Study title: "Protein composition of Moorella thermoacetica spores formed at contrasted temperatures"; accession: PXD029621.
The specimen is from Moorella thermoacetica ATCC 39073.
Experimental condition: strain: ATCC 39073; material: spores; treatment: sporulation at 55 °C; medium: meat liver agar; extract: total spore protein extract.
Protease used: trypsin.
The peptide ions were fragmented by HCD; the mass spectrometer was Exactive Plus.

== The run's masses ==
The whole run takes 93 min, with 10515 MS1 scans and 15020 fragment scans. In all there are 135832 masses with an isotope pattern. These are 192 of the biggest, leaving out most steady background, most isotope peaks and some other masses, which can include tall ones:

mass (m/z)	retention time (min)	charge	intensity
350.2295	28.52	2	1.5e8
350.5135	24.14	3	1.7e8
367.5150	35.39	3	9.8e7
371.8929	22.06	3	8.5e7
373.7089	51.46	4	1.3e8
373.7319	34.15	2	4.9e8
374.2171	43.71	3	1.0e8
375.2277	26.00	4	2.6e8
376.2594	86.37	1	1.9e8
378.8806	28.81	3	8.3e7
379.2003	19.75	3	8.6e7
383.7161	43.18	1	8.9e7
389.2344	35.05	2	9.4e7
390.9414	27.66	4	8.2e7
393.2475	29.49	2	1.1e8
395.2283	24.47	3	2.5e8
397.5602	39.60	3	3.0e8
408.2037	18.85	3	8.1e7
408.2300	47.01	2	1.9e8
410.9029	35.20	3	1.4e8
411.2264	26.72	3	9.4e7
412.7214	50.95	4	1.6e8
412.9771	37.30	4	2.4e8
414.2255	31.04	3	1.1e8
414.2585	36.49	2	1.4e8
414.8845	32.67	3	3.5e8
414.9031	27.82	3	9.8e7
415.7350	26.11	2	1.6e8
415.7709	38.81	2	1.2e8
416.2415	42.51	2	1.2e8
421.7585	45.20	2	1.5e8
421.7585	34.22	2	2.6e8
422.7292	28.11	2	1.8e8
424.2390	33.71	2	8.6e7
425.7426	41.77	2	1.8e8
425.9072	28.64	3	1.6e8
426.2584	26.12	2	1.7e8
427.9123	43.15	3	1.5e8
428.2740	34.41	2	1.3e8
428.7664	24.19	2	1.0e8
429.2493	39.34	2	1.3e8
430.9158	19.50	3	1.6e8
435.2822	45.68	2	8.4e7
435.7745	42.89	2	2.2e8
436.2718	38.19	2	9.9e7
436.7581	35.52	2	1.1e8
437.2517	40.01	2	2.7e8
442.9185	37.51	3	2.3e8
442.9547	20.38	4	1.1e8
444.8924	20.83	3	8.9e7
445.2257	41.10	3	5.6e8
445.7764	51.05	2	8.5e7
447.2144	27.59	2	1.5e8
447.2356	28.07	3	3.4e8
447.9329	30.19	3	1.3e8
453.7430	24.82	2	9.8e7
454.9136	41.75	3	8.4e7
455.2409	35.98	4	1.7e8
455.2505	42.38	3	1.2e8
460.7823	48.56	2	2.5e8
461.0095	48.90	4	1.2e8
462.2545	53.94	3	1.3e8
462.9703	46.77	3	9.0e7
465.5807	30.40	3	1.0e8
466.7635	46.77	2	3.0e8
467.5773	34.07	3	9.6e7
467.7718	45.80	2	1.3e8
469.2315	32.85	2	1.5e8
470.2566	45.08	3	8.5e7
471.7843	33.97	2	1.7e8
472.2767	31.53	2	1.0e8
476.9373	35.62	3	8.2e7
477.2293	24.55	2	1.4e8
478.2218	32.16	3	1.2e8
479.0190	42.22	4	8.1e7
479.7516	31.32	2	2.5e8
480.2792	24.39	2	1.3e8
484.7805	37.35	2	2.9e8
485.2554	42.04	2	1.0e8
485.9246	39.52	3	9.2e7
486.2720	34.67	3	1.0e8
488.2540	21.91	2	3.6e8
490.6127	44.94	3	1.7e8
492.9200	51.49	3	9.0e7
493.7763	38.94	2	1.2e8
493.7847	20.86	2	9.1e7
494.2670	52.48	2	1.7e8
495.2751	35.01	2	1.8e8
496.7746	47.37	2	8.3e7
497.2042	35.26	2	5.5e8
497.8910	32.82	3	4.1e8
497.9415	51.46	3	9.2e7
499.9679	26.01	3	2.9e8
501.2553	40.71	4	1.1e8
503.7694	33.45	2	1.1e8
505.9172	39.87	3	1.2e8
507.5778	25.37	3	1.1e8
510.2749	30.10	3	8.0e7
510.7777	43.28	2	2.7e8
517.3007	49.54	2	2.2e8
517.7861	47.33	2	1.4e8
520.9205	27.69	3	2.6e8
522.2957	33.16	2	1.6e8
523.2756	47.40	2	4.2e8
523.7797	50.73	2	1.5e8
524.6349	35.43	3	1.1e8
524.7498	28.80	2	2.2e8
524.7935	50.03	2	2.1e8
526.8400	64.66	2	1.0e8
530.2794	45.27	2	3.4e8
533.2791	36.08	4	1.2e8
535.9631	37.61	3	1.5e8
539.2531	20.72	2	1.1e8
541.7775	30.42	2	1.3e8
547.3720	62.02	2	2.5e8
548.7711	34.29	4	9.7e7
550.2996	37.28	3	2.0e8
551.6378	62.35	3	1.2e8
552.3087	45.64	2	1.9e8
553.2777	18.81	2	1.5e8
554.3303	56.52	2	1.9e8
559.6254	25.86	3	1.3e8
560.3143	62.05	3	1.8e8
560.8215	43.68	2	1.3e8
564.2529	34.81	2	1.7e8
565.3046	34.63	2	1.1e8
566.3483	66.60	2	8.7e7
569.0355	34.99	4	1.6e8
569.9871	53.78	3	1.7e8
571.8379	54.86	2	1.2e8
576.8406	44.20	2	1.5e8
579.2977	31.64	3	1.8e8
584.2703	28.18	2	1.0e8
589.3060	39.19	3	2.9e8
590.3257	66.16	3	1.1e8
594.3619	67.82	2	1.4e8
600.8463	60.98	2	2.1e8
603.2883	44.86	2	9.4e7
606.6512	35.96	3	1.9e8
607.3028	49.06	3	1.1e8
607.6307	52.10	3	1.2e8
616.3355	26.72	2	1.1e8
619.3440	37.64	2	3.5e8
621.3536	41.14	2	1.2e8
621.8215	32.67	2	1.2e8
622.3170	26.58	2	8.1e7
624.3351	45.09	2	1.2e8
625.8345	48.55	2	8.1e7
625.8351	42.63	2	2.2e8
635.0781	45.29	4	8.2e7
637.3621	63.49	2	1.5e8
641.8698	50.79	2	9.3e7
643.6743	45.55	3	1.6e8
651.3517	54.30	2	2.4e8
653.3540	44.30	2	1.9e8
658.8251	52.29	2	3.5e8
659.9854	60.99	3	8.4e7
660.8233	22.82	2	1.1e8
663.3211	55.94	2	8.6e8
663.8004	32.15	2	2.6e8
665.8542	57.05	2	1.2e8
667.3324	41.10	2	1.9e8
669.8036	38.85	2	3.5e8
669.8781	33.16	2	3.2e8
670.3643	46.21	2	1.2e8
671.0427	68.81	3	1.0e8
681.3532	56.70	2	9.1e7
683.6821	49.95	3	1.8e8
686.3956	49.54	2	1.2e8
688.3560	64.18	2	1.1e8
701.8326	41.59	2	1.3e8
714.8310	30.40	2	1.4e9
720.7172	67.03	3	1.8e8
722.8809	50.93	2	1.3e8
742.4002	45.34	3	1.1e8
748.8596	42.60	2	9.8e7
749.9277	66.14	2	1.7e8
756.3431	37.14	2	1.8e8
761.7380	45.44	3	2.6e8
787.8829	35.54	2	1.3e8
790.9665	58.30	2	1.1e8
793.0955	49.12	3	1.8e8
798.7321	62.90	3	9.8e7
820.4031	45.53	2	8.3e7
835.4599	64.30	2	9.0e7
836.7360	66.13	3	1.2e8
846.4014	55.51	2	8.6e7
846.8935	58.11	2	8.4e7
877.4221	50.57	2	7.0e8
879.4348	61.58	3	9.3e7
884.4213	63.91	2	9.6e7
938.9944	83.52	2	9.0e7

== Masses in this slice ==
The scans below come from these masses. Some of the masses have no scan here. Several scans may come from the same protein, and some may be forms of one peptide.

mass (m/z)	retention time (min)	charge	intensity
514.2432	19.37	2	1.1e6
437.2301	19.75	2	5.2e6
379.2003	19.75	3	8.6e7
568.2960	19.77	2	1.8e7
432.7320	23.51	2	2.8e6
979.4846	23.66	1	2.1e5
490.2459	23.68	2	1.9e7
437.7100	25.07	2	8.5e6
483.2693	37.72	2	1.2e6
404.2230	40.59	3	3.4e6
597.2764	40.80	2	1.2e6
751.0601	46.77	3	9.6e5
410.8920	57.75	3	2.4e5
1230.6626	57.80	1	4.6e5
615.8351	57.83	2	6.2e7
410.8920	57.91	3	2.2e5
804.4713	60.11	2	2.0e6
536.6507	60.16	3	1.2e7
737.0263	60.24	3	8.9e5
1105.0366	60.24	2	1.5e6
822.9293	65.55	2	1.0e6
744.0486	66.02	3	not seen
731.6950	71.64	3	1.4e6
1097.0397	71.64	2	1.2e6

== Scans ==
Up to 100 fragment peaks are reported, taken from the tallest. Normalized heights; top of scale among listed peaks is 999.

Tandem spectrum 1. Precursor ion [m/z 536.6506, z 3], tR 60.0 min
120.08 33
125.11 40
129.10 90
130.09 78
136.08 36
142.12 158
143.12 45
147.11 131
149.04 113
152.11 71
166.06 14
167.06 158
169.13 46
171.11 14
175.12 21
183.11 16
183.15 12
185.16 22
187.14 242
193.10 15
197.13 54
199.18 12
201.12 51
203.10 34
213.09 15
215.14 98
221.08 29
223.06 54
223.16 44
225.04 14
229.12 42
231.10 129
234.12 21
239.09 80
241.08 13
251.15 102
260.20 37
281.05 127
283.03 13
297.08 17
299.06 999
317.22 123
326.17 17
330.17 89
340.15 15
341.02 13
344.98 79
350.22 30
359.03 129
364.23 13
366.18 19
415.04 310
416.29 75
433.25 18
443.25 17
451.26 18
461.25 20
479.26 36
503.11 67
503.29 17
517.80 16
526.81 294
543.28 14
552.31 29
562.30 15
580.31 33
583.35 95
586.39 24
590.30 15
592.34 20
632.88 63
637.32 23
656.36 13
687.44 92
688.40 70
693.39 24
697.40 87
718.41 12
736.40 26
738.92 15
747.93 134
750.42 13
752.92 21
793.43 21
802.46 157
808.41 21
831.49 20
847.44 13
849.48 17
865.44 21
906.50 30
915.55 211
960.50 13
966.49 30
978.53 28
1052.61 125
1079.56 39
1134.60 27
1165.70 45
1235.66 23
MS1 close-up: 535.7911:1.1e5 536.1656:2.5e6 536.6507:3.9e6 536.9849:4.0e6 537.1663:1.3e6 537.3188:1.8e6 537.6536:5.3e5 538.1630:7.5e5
What each peak is:
129.10,y1-H2O
130.09,y1-NH3
147.11,y1
187.14,a2
197.13,b2-H2O
215.14,b2
260.20,y2
317.22,y3
326.17,b3-H2O
330.17,internal TEV
350.22,internal VLH
364.23,internal LHL
366.18,internal HLD
416.29,y4
443.25,b4
479.26,internal EVLH
517.80,y10-H2O(2+)
526.81,y10(2+)
583.35,y11(2+)
586.39,y6
632.88,y12(2+)
687.44,y7
688.40,y13-H2O(2+)
693.39,b6
697.40,y13(2+)
738.92,y14-H2O(2+)
747.93,y14(2+)
802.46,y8
915.55,y9
1052.61,y10
1079.56,b10
1165.70,y11
Best match: LTEVLHLDTGIVGIK, high
Protein: ArCR (Moth_1866, Q2RHC3)

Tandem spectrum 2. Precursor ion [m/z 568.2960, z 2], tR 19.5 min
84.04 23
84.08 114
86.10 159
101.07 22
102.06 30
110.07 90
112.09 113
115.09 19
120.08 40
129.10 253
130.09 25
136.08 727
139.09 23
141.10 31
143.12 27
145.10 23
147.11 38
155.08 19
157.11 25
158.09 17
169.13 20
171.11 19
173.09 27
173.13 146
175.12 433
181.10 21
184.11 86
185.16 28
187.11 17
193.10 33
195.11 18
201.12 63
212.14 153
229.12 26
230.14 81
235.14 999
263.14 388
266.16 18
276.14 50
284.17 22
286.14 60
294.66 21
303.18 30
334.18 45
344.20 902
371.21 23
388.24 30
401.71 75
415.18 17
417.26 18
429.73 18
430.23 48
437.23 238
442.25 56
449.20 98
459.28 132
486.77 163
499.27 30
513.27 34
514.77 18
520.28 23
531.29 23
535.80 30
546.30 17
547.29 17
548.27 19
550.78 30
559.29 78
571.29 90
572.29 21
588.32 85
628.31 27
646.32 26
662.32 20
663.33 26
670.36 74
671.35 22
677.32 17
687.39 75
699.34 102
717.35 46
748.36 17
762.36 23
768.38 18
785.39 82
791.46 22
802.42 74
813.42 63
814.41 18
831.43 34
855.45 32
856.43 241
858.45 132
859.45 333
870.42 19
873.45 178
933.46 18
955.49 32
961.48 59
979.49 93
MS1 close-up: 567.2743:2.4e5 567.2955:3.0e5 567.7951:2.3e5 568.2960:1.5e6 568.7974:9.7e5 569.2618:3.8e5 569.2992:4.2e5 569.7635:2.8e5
What each peak is:
84.04,imm. E-H2O
102.06,imm. E
112.09,imm. R-NH3
136.08,imm. Y
143.12,internal VA-CO
157.11,y1-H2O
158.09,y1-NH3
171.11,internal VA
175.12,y1
201.12,internal VE-CO
229.12,internal VE
235.14,a2
263.14,b2
286.14,internal VAD
294.66,y5(2+)
334.18,b3
344.20,y6(2+)
371.21,y3-NH3
388.24,y3
401.71,y7(2+)
415.18,internal ADVE
437.23,y8(2+)
442.25,y4-NH3
449.20,b4
459.28,y4
486.77,y9(2+)
520.28,a5
548.27,b5
559.29,p-H2O(2+)
571.29,y5-NH3
588.32,y5
670.36,y6-NH3
677.32,b6
687.39,y6
785.39,y7-NH3
802.42,y7
855.45,y8-H2O
856.43,y8-NH3
873.45,y8
955.49,y9-NH3
961.48,b9
Best match: YVADVEAGRR, high
Protein: ArCR (Moth_1866, Q2RHC3)

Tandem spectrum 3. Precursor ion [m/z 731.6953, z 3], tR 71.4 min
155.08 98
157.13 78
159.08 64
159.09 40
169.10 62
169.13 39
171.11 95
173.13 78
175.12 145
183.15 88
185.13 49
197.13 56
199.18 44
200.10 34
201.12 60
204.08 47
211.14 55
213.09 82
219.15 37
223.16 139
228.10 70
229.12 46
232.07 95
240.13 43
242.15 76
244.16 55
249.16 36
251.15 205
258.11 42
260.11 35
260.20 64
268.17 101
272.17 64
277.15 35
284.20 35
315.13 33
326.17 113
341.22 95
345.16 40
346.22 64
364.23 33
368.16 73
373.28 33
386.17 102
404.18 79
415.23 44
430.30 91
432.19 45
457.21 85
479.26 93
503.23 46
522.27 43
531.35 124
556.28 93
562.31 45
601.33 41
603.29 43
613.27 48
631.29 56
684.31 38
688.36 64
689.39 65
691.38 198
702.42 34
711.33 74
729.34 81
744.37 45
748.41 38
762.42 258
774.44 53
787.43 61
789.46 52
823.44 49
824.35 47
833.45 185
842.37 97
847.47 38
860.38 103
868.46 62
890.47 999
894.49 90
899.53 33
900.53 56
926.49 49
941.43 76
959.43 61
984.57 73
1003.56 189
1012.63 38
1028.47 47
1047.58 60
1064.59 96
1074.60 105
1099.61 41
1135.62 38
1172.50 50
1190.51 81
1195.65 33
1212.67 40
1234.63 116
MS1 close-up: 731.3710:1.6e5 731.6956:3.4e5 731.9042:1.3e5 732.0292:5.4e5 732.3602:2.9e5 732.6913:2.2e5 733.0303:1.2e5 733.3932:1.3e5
What each peak is:
157.13,internal AI-CO
159.08,b2
171.11,internal IG
185.13,internal AI
200.10,internal GAA
201.12,internal DL-CO
204.08,internal C(+57.02)A-CO
213.09,internal PD
228.10,b3-H2O
229.12,internal DL
232.07,internal C(+57.02)A
242.15,internal AIG
260.11,internal VC(+57.02)
260.20,y2
284.20,internal GLI
326.17,internal PDL
345.16,internal C(+57.02)AI
373.28,y3
386.17,b5-H2O
404.18,b5
430.30,y4
432.19,internal C(+57.02)TGL
457.21,internal PDLM
531.35,y5
556.28,internal PDLMV
691.38,y6
711.33,b8-H2O
729.34,b8
762.42,y7
833.45,y8
842.37,b9-H2O
860.38,b9
890.47,y9
941.43,b10-H2O
1003.56,y10
1074.60,y11
1172.50,b12-H2O
1190.51,b12
1234.63,y12
Best match: ASSGTPDLMVC(+57.02)AIGAAC(+57.02)TGLIK, high
Protein: ArCR (Moth_1866, Q2RHC3)
Probably mixed in: AADAAGIAMVFTGIR, 2+, precursor 732.39. Ions: y1 175.12, b3 258.11, y8 894.49, y10 1064.59, y11 1135.62

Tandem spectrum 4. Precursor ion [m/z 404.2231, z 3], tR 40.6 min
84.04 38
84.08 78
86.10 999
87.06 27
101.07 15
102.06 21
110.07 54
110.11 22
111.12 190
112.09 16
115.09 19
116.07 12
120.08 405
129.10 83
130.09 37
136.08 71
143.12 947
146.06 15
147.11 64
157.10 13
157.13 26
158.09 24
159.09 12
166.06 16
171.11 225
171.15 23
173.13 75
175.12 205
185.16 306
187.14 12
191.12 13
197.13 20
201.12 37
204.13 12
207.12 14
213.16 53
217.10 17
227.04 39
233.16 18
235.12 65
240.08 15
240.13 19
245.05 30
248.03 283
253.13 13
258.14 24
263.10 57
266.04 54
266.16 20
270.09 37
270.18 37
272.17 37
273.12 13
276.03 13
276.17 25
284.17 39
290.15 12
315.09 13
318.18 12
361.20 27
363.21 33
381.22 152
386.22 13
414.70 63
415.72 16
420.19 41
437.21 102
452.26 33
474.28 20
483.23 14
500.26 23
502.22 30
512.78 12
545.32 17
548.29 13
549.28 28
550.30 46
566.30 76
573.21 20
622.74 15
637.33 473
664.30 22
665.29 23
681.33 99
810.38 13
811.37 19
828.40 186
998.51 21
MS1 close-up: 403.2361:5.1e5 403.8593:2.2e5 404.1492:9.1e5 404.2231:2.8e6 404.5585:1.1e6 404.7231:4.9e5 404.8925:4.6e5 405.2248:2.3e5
What each peak is:
84.08,imm. K-NH3
86.10,imm. L/I
87.06,imm. N
110.07,imm. H
120.08,imm. F
129.10,y1-H2O
130.09,y1-NH3
143.12,internal GI-CO
147.11,y1
157.10,internal VG
171.11,internal GI
185.16,a2
191.12,y3(2+)
207.12,internal PH-CO
213.16,b2
235.12,internal PH
263.10,internal FD
266.16,y2-H2O
270.18,b3
284.17,y2
318.18,internal GIF
363.21,y3-H2O
381.22,y3
414.70,y7(2+)
452.26,y4
549.28,y5-NH3
566.30,y5
664.30,y6-NH3
681.33,y6
810.38,y7-H2O
811.37,y7-NH3
828.40,y7
998.51,y9
Best match: IVGIFDNAPHK, high
Protein: Redox-sensing transcriptional repressor Rex (rex, Q2RL25)

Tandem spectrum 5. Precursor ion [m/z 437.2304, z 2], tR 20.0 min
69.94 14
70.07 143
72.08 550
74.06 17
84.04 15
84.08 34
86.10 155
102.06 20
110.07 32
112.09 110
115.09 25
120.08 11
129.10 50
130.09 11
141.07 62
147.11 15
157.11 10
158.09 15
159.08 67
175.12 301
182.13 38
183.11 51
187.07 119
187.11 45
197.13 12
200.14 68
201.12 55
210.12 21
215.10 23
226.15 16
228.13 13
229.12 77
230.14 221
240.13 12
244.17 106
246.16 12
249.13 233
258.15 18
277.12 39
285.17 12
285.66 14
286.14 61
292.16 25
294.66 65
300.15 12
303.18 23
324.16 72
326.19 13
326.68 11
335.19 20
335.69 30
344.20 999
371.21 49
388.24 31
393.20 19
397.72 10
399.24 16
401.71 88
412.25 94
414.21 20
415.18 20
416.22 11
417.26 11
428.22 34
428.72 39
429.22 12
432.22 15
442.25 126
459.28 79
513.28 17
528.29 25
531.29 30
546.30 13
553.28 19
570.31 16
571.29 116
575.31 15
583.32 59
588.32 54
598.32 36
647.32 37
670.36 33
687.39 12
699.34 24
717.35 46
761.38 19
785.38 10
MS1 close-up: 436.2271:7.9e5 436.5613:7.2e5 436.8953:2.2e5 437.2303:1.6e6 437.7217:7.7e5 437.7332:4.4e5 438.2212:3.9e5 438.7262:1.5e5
Compared with scan 2, this peptide measures about 262.13 Da lighter. The two peak together, so the shorter may have broken off the longer in the ion source. Shared peaks include scan 2's y1, y3, y4, y5, y5(2+), y6, y6(2+) and y7(2+). Moved by the same mass: scan 2's b4 to 187.07 (b2 here), b5 to 286.14 (b3 here), b6 to 415.18 (b4 here), b9 to 699.34 (b7 here).
What each peak is:
72.08,imm. V
84.04,imm. E-H2O
102.06,imm. E
112.09,imm. R-NH3
157.11,y1-H2O
158.09,y1-NH3
159.08,a2
175.12,y1
187.07,b2
187.11,internal DV-CO
201.12,internal VE-CO
215.10,internal DV
229.12,internal VE
230.14,y4(2+)
258.15,a3
285.17,internal AGR
285.66,y5-H2O(2+)
286.14,b3
294.66,y5(2+)
300.15,internal VEA
335.19,y6-H2O(2+)
335.69,y6-NH3(2+)
344.20,y6(2+)
371.21,y3-NH3
388.24,y3
393.20,y7-NH3(2+)
401.71,y7(2+)
414.21,internal EAGR
415.18,b4
428.22,p-H2O(2+)
428.72,p-NH3(2+)
442.25,y4-NH3
459.28,y4
570.31,y5-H2O
571.29,y5-NH3
588.32,y5
670.36,y6-NH3
687.39,y6
699.34,b7
785.38,y7-NH3
Best match: ADVEAGRR, high
Protein: ArCR (Moth_1866, Q2RHC3)

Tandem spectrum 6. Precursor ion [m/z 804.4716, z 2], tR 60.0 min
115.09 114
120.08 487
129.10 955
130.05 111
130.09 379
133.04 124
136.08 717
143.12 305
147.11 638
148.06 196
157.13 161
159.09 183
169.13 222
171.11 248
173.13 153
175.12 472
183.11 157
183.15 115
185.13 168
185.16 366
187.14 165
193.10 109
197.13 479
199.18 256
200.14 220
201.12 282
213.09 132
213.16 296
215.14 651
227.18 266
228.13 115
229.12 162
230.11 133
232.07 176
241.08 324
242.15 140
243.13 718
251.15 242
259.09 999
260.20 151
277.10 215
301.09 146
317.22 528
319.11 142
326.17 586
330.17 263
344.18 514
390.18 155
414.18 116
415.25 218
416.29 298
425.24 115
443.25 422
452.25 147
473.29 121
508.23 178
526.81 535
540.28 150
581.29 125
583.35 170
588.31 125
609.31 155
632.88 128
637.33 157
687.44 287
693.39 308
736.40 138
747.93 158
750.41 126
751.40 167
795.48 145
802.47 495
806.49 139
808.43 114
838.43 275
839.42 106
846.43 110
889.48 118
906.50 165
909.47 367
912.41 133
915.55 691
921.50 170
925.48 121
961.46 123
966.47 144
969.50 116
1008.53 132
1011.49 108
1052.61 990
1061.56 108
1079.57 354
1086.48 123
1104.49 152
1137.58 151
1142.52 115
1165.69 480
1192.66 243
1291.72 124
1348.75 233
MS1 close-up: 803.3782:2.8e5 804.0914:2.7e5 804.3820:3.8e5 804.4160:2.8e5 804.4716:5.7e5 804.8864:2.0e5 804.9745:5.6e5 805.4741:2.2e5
The same neutral mass as scan 1, in a different charge state and at about the same time. The peaks in common include that scan's y8, y9, y10, y10(2+), y11, y11(2+), y12(2+) and y14(2+).
What each peak is:
129.10,y1-H2O
130.09,y1-NH3
143.12,internal GI-CO
147.11,y1
171.11,internal GI
185.16,internal VL-CO
187.14,a2
197.13,b2-H2O
201.12,internal EV-CO
213.16,internal VL
215.14,b2
229.12,internal EV
251.15,internal LH
260.20,y2
317.22,y3
326.17,b3-H2O
330.17,internal TEV
344.18,b3
415.25,a4
416.29,y4
425.24,b4-H2O
443.25,b4
452.25,b8-H2O(2+)
526.81,y10(2+)
540.28,b10(2+)
583.35,y11(2+)
632.88,y12(2+)
687.44,y7
693.39,b6
747.93,y14(2+)
795.48,p-H2O(2+)
802.47,y8
915.55,y9
921.50,b8
1052.61,y10
1061.56,b10-H2O
1079.57,b10
1165.69,y11
1192.66,b11
1291.72,b12
1348.75,b13
Best match: LTEVLHLDTGIVGIK, high
Protein: ArCR (Moth_1866, Q2RHC3)

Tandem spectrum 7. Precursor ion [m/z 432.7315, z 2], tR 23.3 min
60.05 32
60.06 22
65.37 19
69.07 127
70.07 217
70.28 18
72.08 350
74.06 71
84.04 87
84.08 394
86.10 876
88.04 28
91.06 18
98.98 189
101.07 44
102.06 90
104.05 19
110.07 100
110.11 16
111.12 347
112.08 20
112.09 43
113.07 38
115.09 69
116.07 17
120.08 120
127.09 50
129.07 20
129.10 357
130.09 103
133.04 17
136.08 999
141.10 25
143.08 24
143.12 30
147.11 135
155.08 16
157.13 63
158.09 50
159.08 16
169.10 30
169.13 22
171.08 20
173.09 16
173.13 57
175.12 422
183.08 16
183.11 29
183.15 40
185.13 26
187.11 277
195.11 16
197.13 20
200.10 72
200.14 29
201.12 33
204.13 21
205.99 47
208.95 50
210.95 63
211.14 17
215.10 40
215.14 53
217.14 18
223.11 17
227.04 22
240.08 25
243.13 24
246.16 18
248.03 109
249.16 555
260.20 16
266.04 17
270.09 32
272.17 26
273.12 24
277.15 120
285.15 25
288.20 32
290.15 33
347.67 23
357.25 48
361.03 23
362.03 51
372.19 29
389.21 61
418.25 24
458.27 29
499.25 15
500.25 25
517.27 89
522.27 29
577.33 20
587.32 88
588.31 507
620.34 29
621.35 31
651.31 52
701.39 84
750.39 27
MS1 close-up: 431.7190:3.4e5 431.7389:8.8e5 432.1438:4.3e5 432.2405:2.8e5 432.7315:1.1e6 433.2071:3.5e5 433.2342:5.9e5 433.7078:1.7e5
What each peak is:
72.08,imm. V
84.04,imm. Q-NH3
86.10,imm. L/I
88.04,imm. D
101.07,imm. Q
112.09,imm. R-NH3
136.08,imm. Y
157.13,internal LA-CO
158.09,y1-NH3
175.12,y1
185.13,internal LA
187.11,internal VD-CO
200.10,internal AQ
215.10,internal VD
249.16,a2
273.12,y2-NH3
277.15,b2
290.15,y2
372.19,y3-NH3
389.21,y3
500.25,y4-NH3
517.27,y4
588.31,y5
701.39,y6
Best match: YLAQVDR, high
Protein: Redox-sensing transcriptional repressor Rex (rex, Q2RL25)

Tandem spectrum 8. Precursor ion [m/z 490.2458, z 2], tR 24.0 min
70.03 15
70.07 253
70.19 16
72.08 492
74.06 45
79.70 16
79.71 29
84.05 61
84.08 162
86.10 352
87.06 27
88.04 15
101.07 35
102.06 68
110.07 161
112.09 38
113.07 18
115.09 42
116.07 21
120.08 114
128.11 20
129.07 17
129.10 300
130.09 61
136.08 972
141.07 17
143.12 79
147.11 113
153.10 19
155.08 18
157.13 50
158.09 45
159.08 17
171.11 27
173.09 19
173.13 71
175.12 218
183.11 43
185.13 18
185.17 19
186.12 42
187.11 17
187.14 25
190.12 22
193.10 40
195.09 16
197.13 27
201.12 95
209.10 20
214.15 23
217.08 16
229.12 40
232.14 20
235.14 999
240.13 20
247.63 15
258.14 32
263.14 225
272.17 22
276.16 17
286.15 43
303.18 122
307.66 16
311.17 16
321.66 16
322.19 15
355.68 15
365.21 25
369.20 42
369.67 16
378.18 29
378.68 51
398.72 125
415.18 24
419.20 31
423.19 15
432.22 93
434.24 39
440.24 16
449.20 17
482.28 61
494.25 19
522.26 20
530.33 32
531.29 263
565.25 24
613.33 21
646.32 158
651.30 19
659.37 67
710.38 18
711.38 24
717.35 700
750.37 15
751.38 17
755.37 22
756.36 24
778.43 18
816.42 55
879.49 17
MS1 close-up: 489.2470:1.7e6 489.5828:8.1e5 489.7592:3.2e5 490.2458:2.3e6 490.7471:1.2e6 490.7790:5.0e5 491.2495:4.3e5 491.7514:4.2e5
Relative to scan 2, this peptide measures about 156.10 Da lighter. Shared peaks include scan 2's b2, b4 and y1. Shifted by that mass: that scan's y3 to 232.14 (y2 here), y4 to 303.18 (y3 here), y5 to 432.22 (y4 here), y6 to 531.29 (y5 here), y7 to 646.32 (y6 here).
What each peak is:
72.08,imm. V
84.05,imm. E-H2O
88.04,imm. D
101.07,internal AG-CO
102.06,imm. E
112.09,imm. R-NH3
129.07,internal AG
136.08,imm. Y
143.12,internal VA-CO
158.09,y1-NH3
171.11,internal VA
175.12,y1
201.12,internal VE-CO
229.12,internal VE
232.14,y2
235.14,a2
263.14,b2
286.15,y3-NH3
303.18,y3
415.18,internal ADVE
432.22,y4
449.20,b4
531.29,y5
646.32,y6
717.35,y7
816.42,y8
Best match: YVADVEAGR, high
Protein: ArCR (Moth_1866, Q2RHC3)
Probably mixed in: ARHEFNPMLGHR, 3+, precursor 488.91. Ions: b3 365.21, y3 369.20, y4 482.28, b4 494.25, y5 613.33, y6 710.38

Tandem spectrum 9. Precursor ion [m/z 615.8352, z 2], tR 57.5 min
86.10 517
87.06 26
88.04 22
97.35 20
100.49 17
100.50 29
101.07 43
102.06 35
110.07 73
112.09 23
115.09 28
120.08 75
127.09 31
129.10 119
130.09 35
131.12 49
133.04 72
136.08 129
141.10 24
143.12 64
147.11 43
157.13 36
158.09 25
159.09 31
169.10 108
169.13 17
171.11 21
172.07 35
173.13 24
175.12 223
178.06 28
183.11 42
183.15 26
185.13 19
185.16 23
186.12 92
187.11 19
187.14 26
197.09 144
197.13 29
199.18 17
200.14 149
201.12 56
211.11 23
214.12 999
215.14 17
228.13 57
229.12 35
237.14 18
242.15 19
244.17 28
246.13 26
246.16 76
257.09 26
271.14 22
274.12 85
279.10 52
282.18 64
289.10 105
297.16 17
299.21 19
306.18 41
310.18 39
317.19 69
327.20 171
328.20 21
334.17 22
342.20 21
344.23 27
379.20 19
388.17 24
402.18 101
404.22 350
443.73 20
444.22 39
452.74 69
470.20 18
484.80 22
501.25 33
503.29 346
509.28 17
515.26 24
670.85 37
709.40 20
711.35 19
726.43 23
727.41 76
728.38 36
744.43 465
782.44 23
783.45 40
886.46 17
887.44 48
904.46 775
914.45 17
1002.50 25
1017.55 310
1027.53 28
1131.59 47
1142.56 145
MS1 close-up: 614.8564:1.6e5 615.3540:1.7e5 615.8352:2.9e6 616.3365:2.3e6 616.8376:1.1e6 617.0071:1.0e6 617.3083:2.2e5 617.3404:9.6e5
What each peak is:
86.10,imm. L/I
87.06,imm. N
101.07,imm. Q
112.09,imm. R-NH3
133.04,imm. C(cam)
158.09,y1-NH3
169.10,internal VS-H2O
175.12,y1
186.12,a2
187.11,internal VS
197.09,b2-NH3
200.14,internal NI-CO
214.12,b2
228.13,internal NI
242.15,internal QL
246.13,internal IC(+57.02)-CO
246.16,y2
274.12,internal IC(+57.02)
289.10,internal C(+57.02)Q
299.21,a3
310.18,b3-NH3
317.19,y3
327.20,b3
402.18,internal IC(+57.02)Q
404.22,y4
443.73,y8-H2O(2+)
444.22,y8-NH3(2+)
452.74,y8(2+)
470.20,b4-NH3
501.25,internal C(+57.02)QLV
503.29,y5
509.28,y9(2+)
515.26,internal IC(+57.02)QL
711.35,b6-NH3
726.43,y7-H2O
727.41,y7-NH3
728.38,b6
744.43,y7
886.46,y8-H2O
887.44,y8-NH3
904.46,y8
1017.55,y9
1131.59,y10
Best match: VNIC(+57.02)QLVSAAR, high
Protein: ArCR (Moth_1866, Q2RHC3)

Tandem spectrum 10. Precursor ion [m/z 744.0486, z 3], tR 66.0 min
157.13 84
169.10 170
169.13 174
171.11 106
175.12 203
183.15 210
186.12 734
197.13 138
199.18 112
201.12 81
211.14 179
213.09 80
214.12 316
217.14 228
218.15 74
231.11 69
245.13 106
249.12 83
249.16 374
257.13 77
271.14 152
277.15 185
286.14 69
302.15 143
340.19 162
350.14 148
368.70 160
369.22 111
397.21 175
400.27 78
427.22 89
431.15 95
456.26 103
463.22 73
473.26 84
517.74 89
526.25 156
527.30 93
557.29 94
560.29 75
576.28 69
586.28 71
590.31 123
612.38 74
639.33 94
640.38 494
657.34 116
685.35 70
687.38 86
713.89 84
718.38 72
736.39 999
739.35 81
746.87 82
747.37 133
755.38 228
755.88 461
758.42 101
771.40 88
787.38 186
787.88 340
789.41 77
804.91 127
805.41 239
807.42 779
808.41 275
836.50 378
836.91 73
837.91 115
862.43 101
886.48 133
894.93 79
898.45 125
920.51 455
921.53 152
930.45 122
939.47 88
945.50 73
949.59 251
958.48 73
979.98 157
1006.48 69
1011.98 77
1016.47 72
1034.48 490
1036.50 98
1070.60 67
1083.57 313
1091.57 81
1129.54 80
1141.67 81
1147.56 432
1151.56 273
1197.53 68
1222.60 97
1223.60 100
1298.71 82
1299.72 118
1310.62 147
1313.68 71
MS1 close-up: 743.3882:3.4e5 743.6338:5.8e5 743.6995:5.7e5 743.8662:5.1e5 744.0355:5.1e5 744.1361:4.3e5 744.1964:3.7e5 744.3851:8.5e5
What each peak is:
171.11,b2
286.14,b3
340.19,internal PLE
350.14,internal YDA
368.70,y6(2+)
397.21,y3
427.22,internal PLES
517.74,b10(2+)
526.25,y4
586.28,b6
639.33,y5
685.35,b7
718.38,y6-H2O
736.39,y6
789.41,y7-H2O
807.42,y7
920.51,y8
1006.48,a10
1016.47,b10-H2O
1034.48,b10
1083.57,y9
1129.54,b11-H2O
1147.56,b11
1310.62,b12
Best match: LGDN(+0.98)GKVYDAIYIAPLESYK, fairly high
Protein: ArCR (Moth_1866, Q2RHC3)

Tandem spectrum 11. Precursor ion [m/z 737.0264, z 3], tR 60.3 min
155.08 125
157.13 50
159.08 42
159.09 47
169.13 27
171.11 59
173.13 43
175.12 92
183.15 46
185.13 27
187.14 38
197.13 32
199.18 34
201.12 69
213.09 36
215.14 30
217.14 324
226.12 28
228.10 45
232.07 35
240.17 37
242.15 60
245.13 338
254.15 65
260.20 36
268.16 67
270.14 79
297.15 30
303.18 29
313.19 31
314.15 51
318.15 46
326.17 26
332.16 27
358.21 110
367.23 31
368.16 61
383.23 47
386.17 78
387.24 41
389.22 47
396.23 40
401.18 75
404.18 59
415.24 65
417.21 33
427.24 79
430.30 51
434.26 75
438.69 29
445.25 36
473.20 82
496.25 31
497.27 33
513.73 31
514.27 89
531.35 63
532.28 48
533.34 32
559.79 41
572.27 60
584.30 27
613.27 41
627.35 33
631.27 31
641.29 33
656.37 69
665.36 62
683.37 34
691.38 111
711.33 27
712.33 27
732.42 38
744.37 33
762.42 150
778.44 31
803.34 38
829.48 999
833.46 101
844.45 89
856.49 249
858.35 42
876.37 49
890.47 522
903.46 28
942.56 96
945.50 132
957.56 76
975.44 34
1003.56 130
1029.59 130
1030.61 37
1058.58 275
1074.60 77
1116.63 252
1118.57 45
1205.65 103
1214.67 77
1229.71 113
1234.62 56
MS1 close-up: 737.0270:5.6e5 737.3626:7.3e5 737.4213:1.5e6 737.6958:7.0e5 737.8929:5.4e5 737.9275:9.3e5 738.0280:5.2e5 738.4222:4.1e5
Compared with scan 3, the neutral mass is about 15.99 Da heavier. Recurring here: that scan's y5, y6, y7, y8, y9, y10, y11 and y12. Moved by the same mass: that scan's b9 to 876.37.
What each peak is:
159.08,b2
187.14,y3(2+)
228.10,b3-H2O
242.15,internal AIG
260.20,y2
326.17,internal PDL
386.17,b5-H2O
404.18,b5
430.30,y4
473.20,internal PDLM(+15.99)
531.35,y5
572.27,internal PDLM(+15.99)V
691.38,y6
711.33,b8-H2O
762.42,y7
833.46,y8
876.37,b9
890.47,y9
975.44,b10
1003.56,y10
1074.60,y11
1234.62,y12
Best match: ASSGTPDLM(+15.99)VC(+57.02)AIGAAC(+57.02)TGLIK, high
Protein: ArCR (Moth_1866, Q2RHC3)
Probably mixed in: MLLSSLPGAAVTSVK, 2+, precursor 737.42. Ions: b2 245.13, b3 358.21, y4 434.26, b4 445.25, b5 532.28, y8 732.42, y9 829.48, y10 942.56, y11 1029.59, y12 1116.63, y13 1229.71

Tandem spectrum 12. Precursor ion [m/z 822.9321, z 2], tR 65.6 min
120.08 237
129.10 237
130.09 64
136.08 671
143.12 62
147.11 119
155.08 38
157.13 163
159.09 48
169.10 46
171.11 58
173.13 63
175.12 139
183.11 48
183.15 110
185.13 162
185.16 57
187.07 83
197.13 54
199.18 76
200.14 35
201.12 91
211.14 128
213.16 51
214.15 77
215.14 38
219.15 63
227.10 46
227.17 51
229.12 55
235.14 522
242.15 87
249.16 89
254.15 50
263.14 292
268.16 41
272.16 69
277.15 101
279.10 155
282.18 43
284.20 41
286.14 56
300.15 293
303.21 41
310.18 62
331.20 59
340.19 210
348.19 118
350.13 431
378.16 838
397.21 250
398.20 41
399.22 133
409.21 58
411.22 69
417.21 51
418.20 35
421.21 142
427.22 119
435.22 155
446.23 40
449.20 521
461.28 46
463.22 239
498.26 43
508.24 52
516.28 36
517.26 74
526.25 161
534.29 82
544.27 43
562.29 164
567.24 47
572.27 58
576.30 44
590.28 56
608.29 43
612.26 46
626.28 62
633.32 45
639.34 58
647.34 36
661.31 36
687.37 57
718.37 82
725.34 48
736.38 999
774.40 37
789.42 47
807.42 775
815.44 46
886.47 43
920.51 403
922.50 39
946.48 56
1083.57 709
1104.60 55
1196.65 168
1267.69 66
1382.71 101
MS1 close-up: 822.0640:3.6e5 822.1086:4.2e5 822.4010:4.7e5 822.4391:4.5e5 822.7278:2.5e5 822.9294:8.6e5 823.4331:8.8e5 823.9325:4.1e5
Compared with scan 10, the neutral mass is about 585.27 Da lighter. Recurring here: that scan's y3, y4, y6, y7, y8 and y9. Shifted by that mass: that scan's b10 to 449.20 (b4 here), b11 to 562.29 (b5 here), b12 to 725.34 (b6 here).
What each peak is:
129.10,y1-H2O
130.09,y1-NH3
136.08,imm. Y
147.11,y1
157.13,internal AI-CO
169.10,internal AP
183.15,internal PL-CO
185.13,internal AI
187.07,internal DA
211.14,internal PL
235.14,a2
249.16,internal IY-CO
263.14,b2
277.15,internal IY
279.10,internal YD
282.18,internal IAP
300.15,internal DAI
310.18,y2
340.19,internal PLE
348.19,internal AIY
350.13,internal YDA
378.16,b3
397.21,y3
411.22,internal APLE
421.21,a4
427.22,internal PLES
449.20,b4
461.28,internal AIYI
463.22,internal YDAI
508.24,y4-H2O
526.25,y4
544.27,b5-H2O
562.29,b5
590.28,internal PLESY
718.37,y6-H2O
725.34,b6
736.38,y6
807.42,y7
920.51,y8
1083.57,y9
1196.65,y10
1267.69,y11
1382.71,y12
Best match: VYDAIYIAPLESYK, high
Protein: ArCR (Moth_1866, Q2RHC3)

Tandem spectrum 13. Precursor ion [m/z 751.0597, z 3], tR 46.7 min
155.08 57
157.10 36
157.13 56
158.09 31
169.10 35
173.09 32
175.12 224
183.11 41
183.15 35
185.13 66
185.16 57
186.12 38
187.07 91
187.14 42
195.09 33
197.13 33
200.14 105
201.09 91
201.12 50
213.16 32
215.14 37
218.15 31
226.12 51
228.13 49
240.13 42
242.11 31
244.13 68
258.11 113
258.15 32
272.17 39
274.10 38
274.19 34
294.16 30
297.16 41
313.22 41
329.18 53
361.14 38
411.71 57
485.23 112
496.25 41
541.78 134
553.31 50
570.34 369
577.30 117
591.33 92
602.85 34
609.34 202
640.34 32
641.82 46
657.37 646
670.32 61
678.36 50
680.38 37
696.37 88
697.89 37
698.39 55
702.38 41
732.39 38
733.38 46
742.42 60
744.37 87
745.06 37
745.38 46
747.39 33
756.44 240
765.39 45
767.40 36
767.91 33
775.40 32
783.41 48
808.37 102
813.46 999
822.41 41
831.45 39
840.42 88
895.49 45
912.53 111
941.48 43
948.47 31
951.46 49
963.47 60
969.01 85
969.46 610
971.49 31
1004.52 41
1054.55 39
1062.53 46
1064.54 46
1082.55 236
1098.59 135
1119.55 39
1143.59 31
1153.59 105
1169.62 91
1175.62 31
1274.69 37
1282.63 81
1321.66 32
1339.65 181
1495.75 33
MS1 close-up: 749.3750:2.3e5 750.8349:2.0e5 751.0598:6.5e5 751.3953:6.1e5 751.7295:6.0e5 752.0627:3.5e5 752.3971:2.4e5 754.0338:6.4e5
What each peak is:
157.10,internal GV
157.13,internal IA-CO
158.09,y1-NH3
169.10,internal PA
173.09,internal AE-CO
175.12,y1
183.11,internal VT-H2O
185.13,internal IA
187.07,internal GE
187.14,internal TI-CO
195.09,b2
197.13,internal TI-H2O
200.14,internal QV-CO
201.09,internal AE
201.12,internal VT
215.14,internal TI
226.12,internal GVS-H2O
228.13,internal QV
240.13,internal GVT-H2O
244.13,internal GVS
258.11,internal AEG
258.15,internal GVT
274.10,internal SGE
274.19,y2
294.16,b3
297.16,internal PAQ
329.18,y6(2+)
361.14,internal SSGE
411.71,b9-H2O(2+)
485.23,b10(2+)
496.25,b5
541.78,b11(2+)
553.31,y5-NH3
570.34,y5
577.30,b12(2+)
591.33,b6-H2O
609.34,b6
640.34,y6-NH3
641.82,b13(2+)
657.37,y6
670.32,b14(2+)
678.36,b7-H2O
696.37,b7
745.06,p-H2O(3+)
745.38,p-NH3(3+)
756.44,y7
765.39,b8-H2O
813.46,y8
822.41,b9-H2O
840.42,b9
895.49,y9-NH3
912.53,y9
951.46,b10-H2O
969.46,b10
1054.55,a11
1064.54,b11-H2O
1082.55,b11
1098.59,y11
1153.59,b12
1169.62,y12
1282.63,b13
1339.65,b14
1495.75,b16
Best match: HGVTTISSGEIAEGVGVSPAQVR, high
Protein: Redox-sensing transcriptional repressor Rex (rex, Q2RL25)

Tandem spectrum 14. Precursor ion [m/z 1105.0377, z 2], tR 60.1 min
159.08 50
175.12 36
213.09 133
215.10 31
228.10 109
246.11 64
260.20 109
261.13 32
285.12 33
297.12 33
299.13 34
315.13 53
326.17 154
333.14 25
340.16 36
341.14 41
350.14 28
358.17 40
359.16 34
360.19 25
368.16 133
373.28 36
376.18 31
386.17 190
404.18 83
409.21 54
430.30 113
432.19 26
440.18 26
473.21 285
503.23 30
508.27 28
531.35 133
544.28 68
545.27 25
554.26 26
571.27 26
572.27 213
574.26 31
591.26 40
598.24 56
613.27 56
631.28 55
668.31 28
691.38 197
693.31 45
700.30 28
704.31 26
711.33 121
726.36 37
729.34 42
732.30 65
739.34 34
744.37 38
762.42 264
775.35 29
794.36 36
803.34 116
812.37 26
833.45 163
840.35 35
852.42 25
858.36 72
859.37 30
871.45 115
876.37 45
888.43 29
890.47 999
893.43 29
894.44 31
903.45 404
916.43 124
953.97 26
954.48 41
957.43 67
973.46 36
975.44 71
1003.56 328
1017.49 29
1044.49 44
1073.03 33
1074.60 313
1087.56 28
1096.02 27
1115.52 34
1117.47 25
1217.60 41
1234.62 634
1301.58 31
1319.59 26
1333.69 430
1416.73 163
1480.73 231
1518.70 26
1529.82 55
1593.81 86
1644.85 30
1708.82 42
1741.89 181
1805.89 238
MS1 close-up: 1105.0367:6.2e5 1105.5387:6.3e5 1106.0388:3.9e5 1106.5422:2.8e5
The same neutral mass as scan 11, in a different charge state and at about the same time. Shared peaks include scan 11's y5, y6, y7, y8, y9, y10, y11 and y12.
What each peak is:
159.08,b2
213.09,internal PD
228.10,b3-H2O
246.11,b3
260.20,y2
261.13,internal LM(+15.99)
285.12,b4-H2O
326.17,internal PDL
333.14,internal SSGT
360.19,internal LM(+15.99)V
373.28,y3
376.18,a5
386.17,b5-H2O
404.18,b5
430.30,y4
432.19,internal C(+57.02)TGL
473.21,internal PDLM(+15.99)
531.35,y5
572.27,internal PDLM(+15.99)V
598.24,b7-H2O
691.38,y6
711.33,b8-H2O
729.34,b8
732.30,internal PDLM(+15.99)VC(+57.02)
762.42,y7
812.37,b9-CH4SO
833.45,y8
858.36,b9-H2O
871.45,y17-CH4SO(2+)
876.37,b9
890.47,y9
894.44,y17-H2O(2+)
903.45,y17(2+)
953.97,y18(2+)
954.48,y18(2+) iso1
957.43,b10-H2O
975.44,b10
1003.56,y10
1017.49,y20-NH3(2+)
1074.60,y11
1096.02,p-H2O(2+)
1217.60,y12-NH3
1234.62,y12
1301.58,b13-H2O
1319.59,b13
1333.69,y13
1416.73,y14-CH4SO
1480.73,y14
1518.70,b16
1529.82,y15-CH4SO
1593.81,y15
1644.85,y16-CH4SO
1741.89,y17-CH4SO
1805.89,y17
Best match: ASSGTPDLM(+15.99)VC(+57.02)AIGAAC(+57.02)TGLIK, high
Protein: ArCR (Moth_1866, Q2RHC3)

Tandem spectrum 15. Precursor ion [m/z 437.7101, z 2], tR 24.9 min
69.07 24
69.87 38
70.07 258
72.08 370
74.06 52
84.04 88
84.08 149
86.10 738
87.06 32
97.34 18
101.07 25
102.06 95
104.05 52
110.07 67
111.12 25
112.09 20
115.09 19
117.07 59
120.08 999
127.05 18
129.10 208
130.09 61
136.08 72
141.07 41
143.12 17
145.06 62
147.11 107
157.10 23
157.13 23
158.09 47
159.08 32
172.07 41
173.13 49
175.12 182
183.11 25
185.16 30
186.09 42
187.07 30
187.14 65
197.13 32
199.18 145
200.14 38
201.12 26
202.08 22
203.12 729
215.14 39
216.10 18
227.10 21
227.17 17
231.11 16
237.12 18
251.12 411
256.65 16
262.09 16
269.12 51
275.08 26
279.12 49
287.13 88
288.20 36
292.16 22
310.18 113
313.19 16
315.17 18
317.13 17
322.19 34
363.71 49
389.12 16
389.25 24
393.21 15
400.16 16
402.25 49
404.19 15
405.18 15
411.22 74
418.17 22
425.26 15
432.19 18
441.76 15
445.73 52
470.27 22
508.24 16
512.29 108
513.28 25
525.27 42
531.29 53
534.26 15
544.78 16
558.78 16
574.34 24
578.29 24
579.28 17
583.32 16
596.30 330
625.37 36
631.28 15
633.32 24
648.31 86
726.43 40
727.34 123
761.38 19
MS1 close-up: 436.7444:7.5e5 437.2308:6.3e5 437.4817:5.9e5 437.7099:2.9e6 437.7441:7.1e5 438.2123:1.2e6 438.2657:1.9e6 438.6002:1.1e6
What each peak is:
74.06,imm. T
84.08,imm. K-NH3
87.06,imm. N
104.05,imm. M
120.08,imm. F
129.10,y1-H2O
130.09,y1-NH3
136.08,imm. Y
147.11,y1
251.12,a2
269.12,internal ANT-H2O
279.12,b2
287.13,internal ANT
292.16,y2-H2O
310.18,y2
317.13,internal MAN
393.21,y3-H2O
411.22,y3
418.17,internal MANT
508.24,y4-NH3
525.27,y4
578.29,y5-H2O
579.28,y5-NH3
596.30,y5
727.34,y6
Best match: FMANTYK, high
Protein: ArCR (Moth_1866, Q2RHC3)

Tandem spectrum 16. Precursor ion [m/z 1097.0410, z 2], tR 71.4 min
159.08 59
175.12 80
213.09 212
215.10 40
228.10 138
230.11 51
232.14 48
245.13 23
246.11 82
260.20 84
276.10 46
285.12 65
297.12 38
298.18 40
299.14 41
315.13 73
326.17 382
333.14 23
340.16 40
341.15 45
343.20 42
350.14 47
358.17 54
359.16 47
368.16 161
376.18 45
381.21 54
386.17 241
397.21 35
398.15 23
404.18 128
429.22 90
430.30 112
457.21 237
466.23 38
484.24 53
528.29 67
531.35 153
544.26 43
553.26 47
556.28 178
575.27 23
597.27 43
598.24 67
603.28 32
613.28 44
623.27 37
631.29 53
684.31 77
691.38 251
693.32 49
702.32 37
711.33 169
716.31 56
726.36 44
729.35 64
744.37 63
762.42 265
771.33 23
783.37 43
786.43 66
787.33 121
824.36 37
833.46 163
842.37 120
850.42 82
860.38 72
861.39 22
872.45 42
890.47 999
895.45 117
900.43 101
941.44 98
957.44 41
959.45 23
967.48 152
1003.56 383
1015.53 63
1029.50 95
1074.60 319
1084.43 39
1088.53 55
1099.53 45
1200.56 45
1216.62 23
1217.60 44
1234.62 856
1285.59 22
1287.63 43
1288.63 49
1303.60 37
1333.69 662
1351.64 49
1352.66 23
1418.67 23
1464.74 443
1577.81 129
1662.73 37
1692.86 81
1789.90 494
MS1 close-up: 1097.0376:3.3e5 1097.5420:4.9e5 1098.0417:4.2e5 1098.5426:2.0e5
The same neutral mass as scan 3, in a different charge state and at about the same time. Shared peaks include scan 3's y5, y6, y7, y8, y9, y10, y11 and y12.
What each peak is:
159.08,b2
213.09,internal PD
228.10,b3-H2O
245.13,internal LM
246.11,b3
260.20,y2
285.12,b4-H2O
326.17,internal PDL
333.14,internal SSGT
376.18,a5
386.17,b5-H2O
404.18,b5
430.30,y4
457.21,internal PDLM
531.35,y5
556.28,internal PDLMV
598.24,b7-H2O
691.38,y6
711.33,b8-H2O
716.31,internal PDLMVC(+57.02)
762.42,y7
833.46,y8
842.37,b9-H2O
860.38,b9
890.47,y9
895.45,y17(2+)
941.44,b10-H2O
959.45,b10
1003.56,y10
1074.60,y11
1088.53,p-NH3(2+)
1216.62,y12-H2O
1217.60,y12-NH3
1234.62,y12
1285.59,b13-H2O
1303.60,b13
1333.69,y13
1464.74,y14
1577.81,y15
1662.73,b17
1692.86,y16
1789.90,y17
Best match: ASSGTPDLMVC(+57.02)AIGAAC(+57.02)TGLIK, high
Protein: ArCR (Moth_1866, Q2RHC3)

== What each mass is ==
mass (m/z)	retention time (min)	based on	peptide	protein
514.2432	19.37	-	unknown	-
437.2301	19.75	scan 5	ADVEAGRR	ArCR (Q2RHC3)
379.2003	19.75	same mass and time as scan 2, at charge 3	YVADVEAGRR	ArCR (Q2RHC3)
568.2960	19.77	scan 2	YVADVEAGRR	ArCR (Q2RHC3)
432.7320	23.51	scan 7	YLAQVDR	rex
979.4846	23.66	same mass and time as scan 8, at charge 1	YVADVEAGR	ArCR (Q2RHC3)
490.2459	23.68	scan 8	YVADVEAGR	ArCR (Q2RHC3)
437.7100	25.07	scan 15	FMANTYK	ArCR (Q2RHC3)
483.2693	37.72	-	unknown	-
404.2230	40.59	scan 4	IVGIFDNAPHK	rex
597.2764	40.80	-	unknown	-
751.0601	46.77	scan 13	HGVTTISSGEIAEGVGVSPAQVR	rex
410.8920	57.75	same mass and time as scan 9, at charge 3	VNIC(+57.02)QLVSAAR	ArCR (Q2RHC3)
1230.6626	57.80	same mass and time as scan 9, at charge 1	VNIC(+57.02)QLVSAAR	ArCR (Q2RHC3)
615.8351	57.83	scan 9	VNIC(+57.02)QLVSAAR	ArCR (Q2RHC3)
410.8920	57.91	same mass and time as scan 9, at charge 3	VNIC(+57.02)QLVSAAR	ArCR (Q2RHC3)
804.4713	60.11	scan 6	LTEVLHLDTGIVGIK	ArCR (Q2RHC3)
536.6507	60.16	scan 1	LTEVLHLDTGIVGIK	ArCR (Q2RHC3)
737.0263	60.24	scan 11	ASSGTPDLM(+15.99)VC(+57.02)AIGAAC(+57.02)TGLIK	ArCR (Q2RHC3)
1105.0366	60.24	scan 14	ASSGTPDLM(+15.99)VC(+57.02)AIGAAC(+57.02)TGLIK	ArCR (Q2RHC3)
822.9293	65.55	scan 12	VYDAIYIAPLESYK	ArCR (Q2RHC3)
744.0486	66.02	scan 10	LGDN(+0.98)GKVYDAIYIAPLESYK	ArCR (Q2RHC3)
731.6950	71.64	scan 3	ASSGTPDLMVC(+57.02)AIGAAC(+57.02)TGLIK	ArCR (Q2RHC3)
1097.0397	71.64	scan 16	ASSGTPDLMVC(+57.02)AIGAAC(+57.02)TGLIK	ArCR (Q2RHC3)

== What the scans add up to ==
- Scans 1, 2, 3, 5, 6, 8, 9, 10, 11, 12, 14, 15 and 16: 9 peptides of ArCR (Moth_1866, Q2RHC3). These scans cover residues 13-27, 44-54, 59-80 and 95-131 of its 258 residues.
- Scans 4, 7 and 13: 3 peptides of Redox-sensing transcriptional repressor Rex (rex, Q2RL25). These scans cover residues 20-49 and 111-121 of its 215 residues.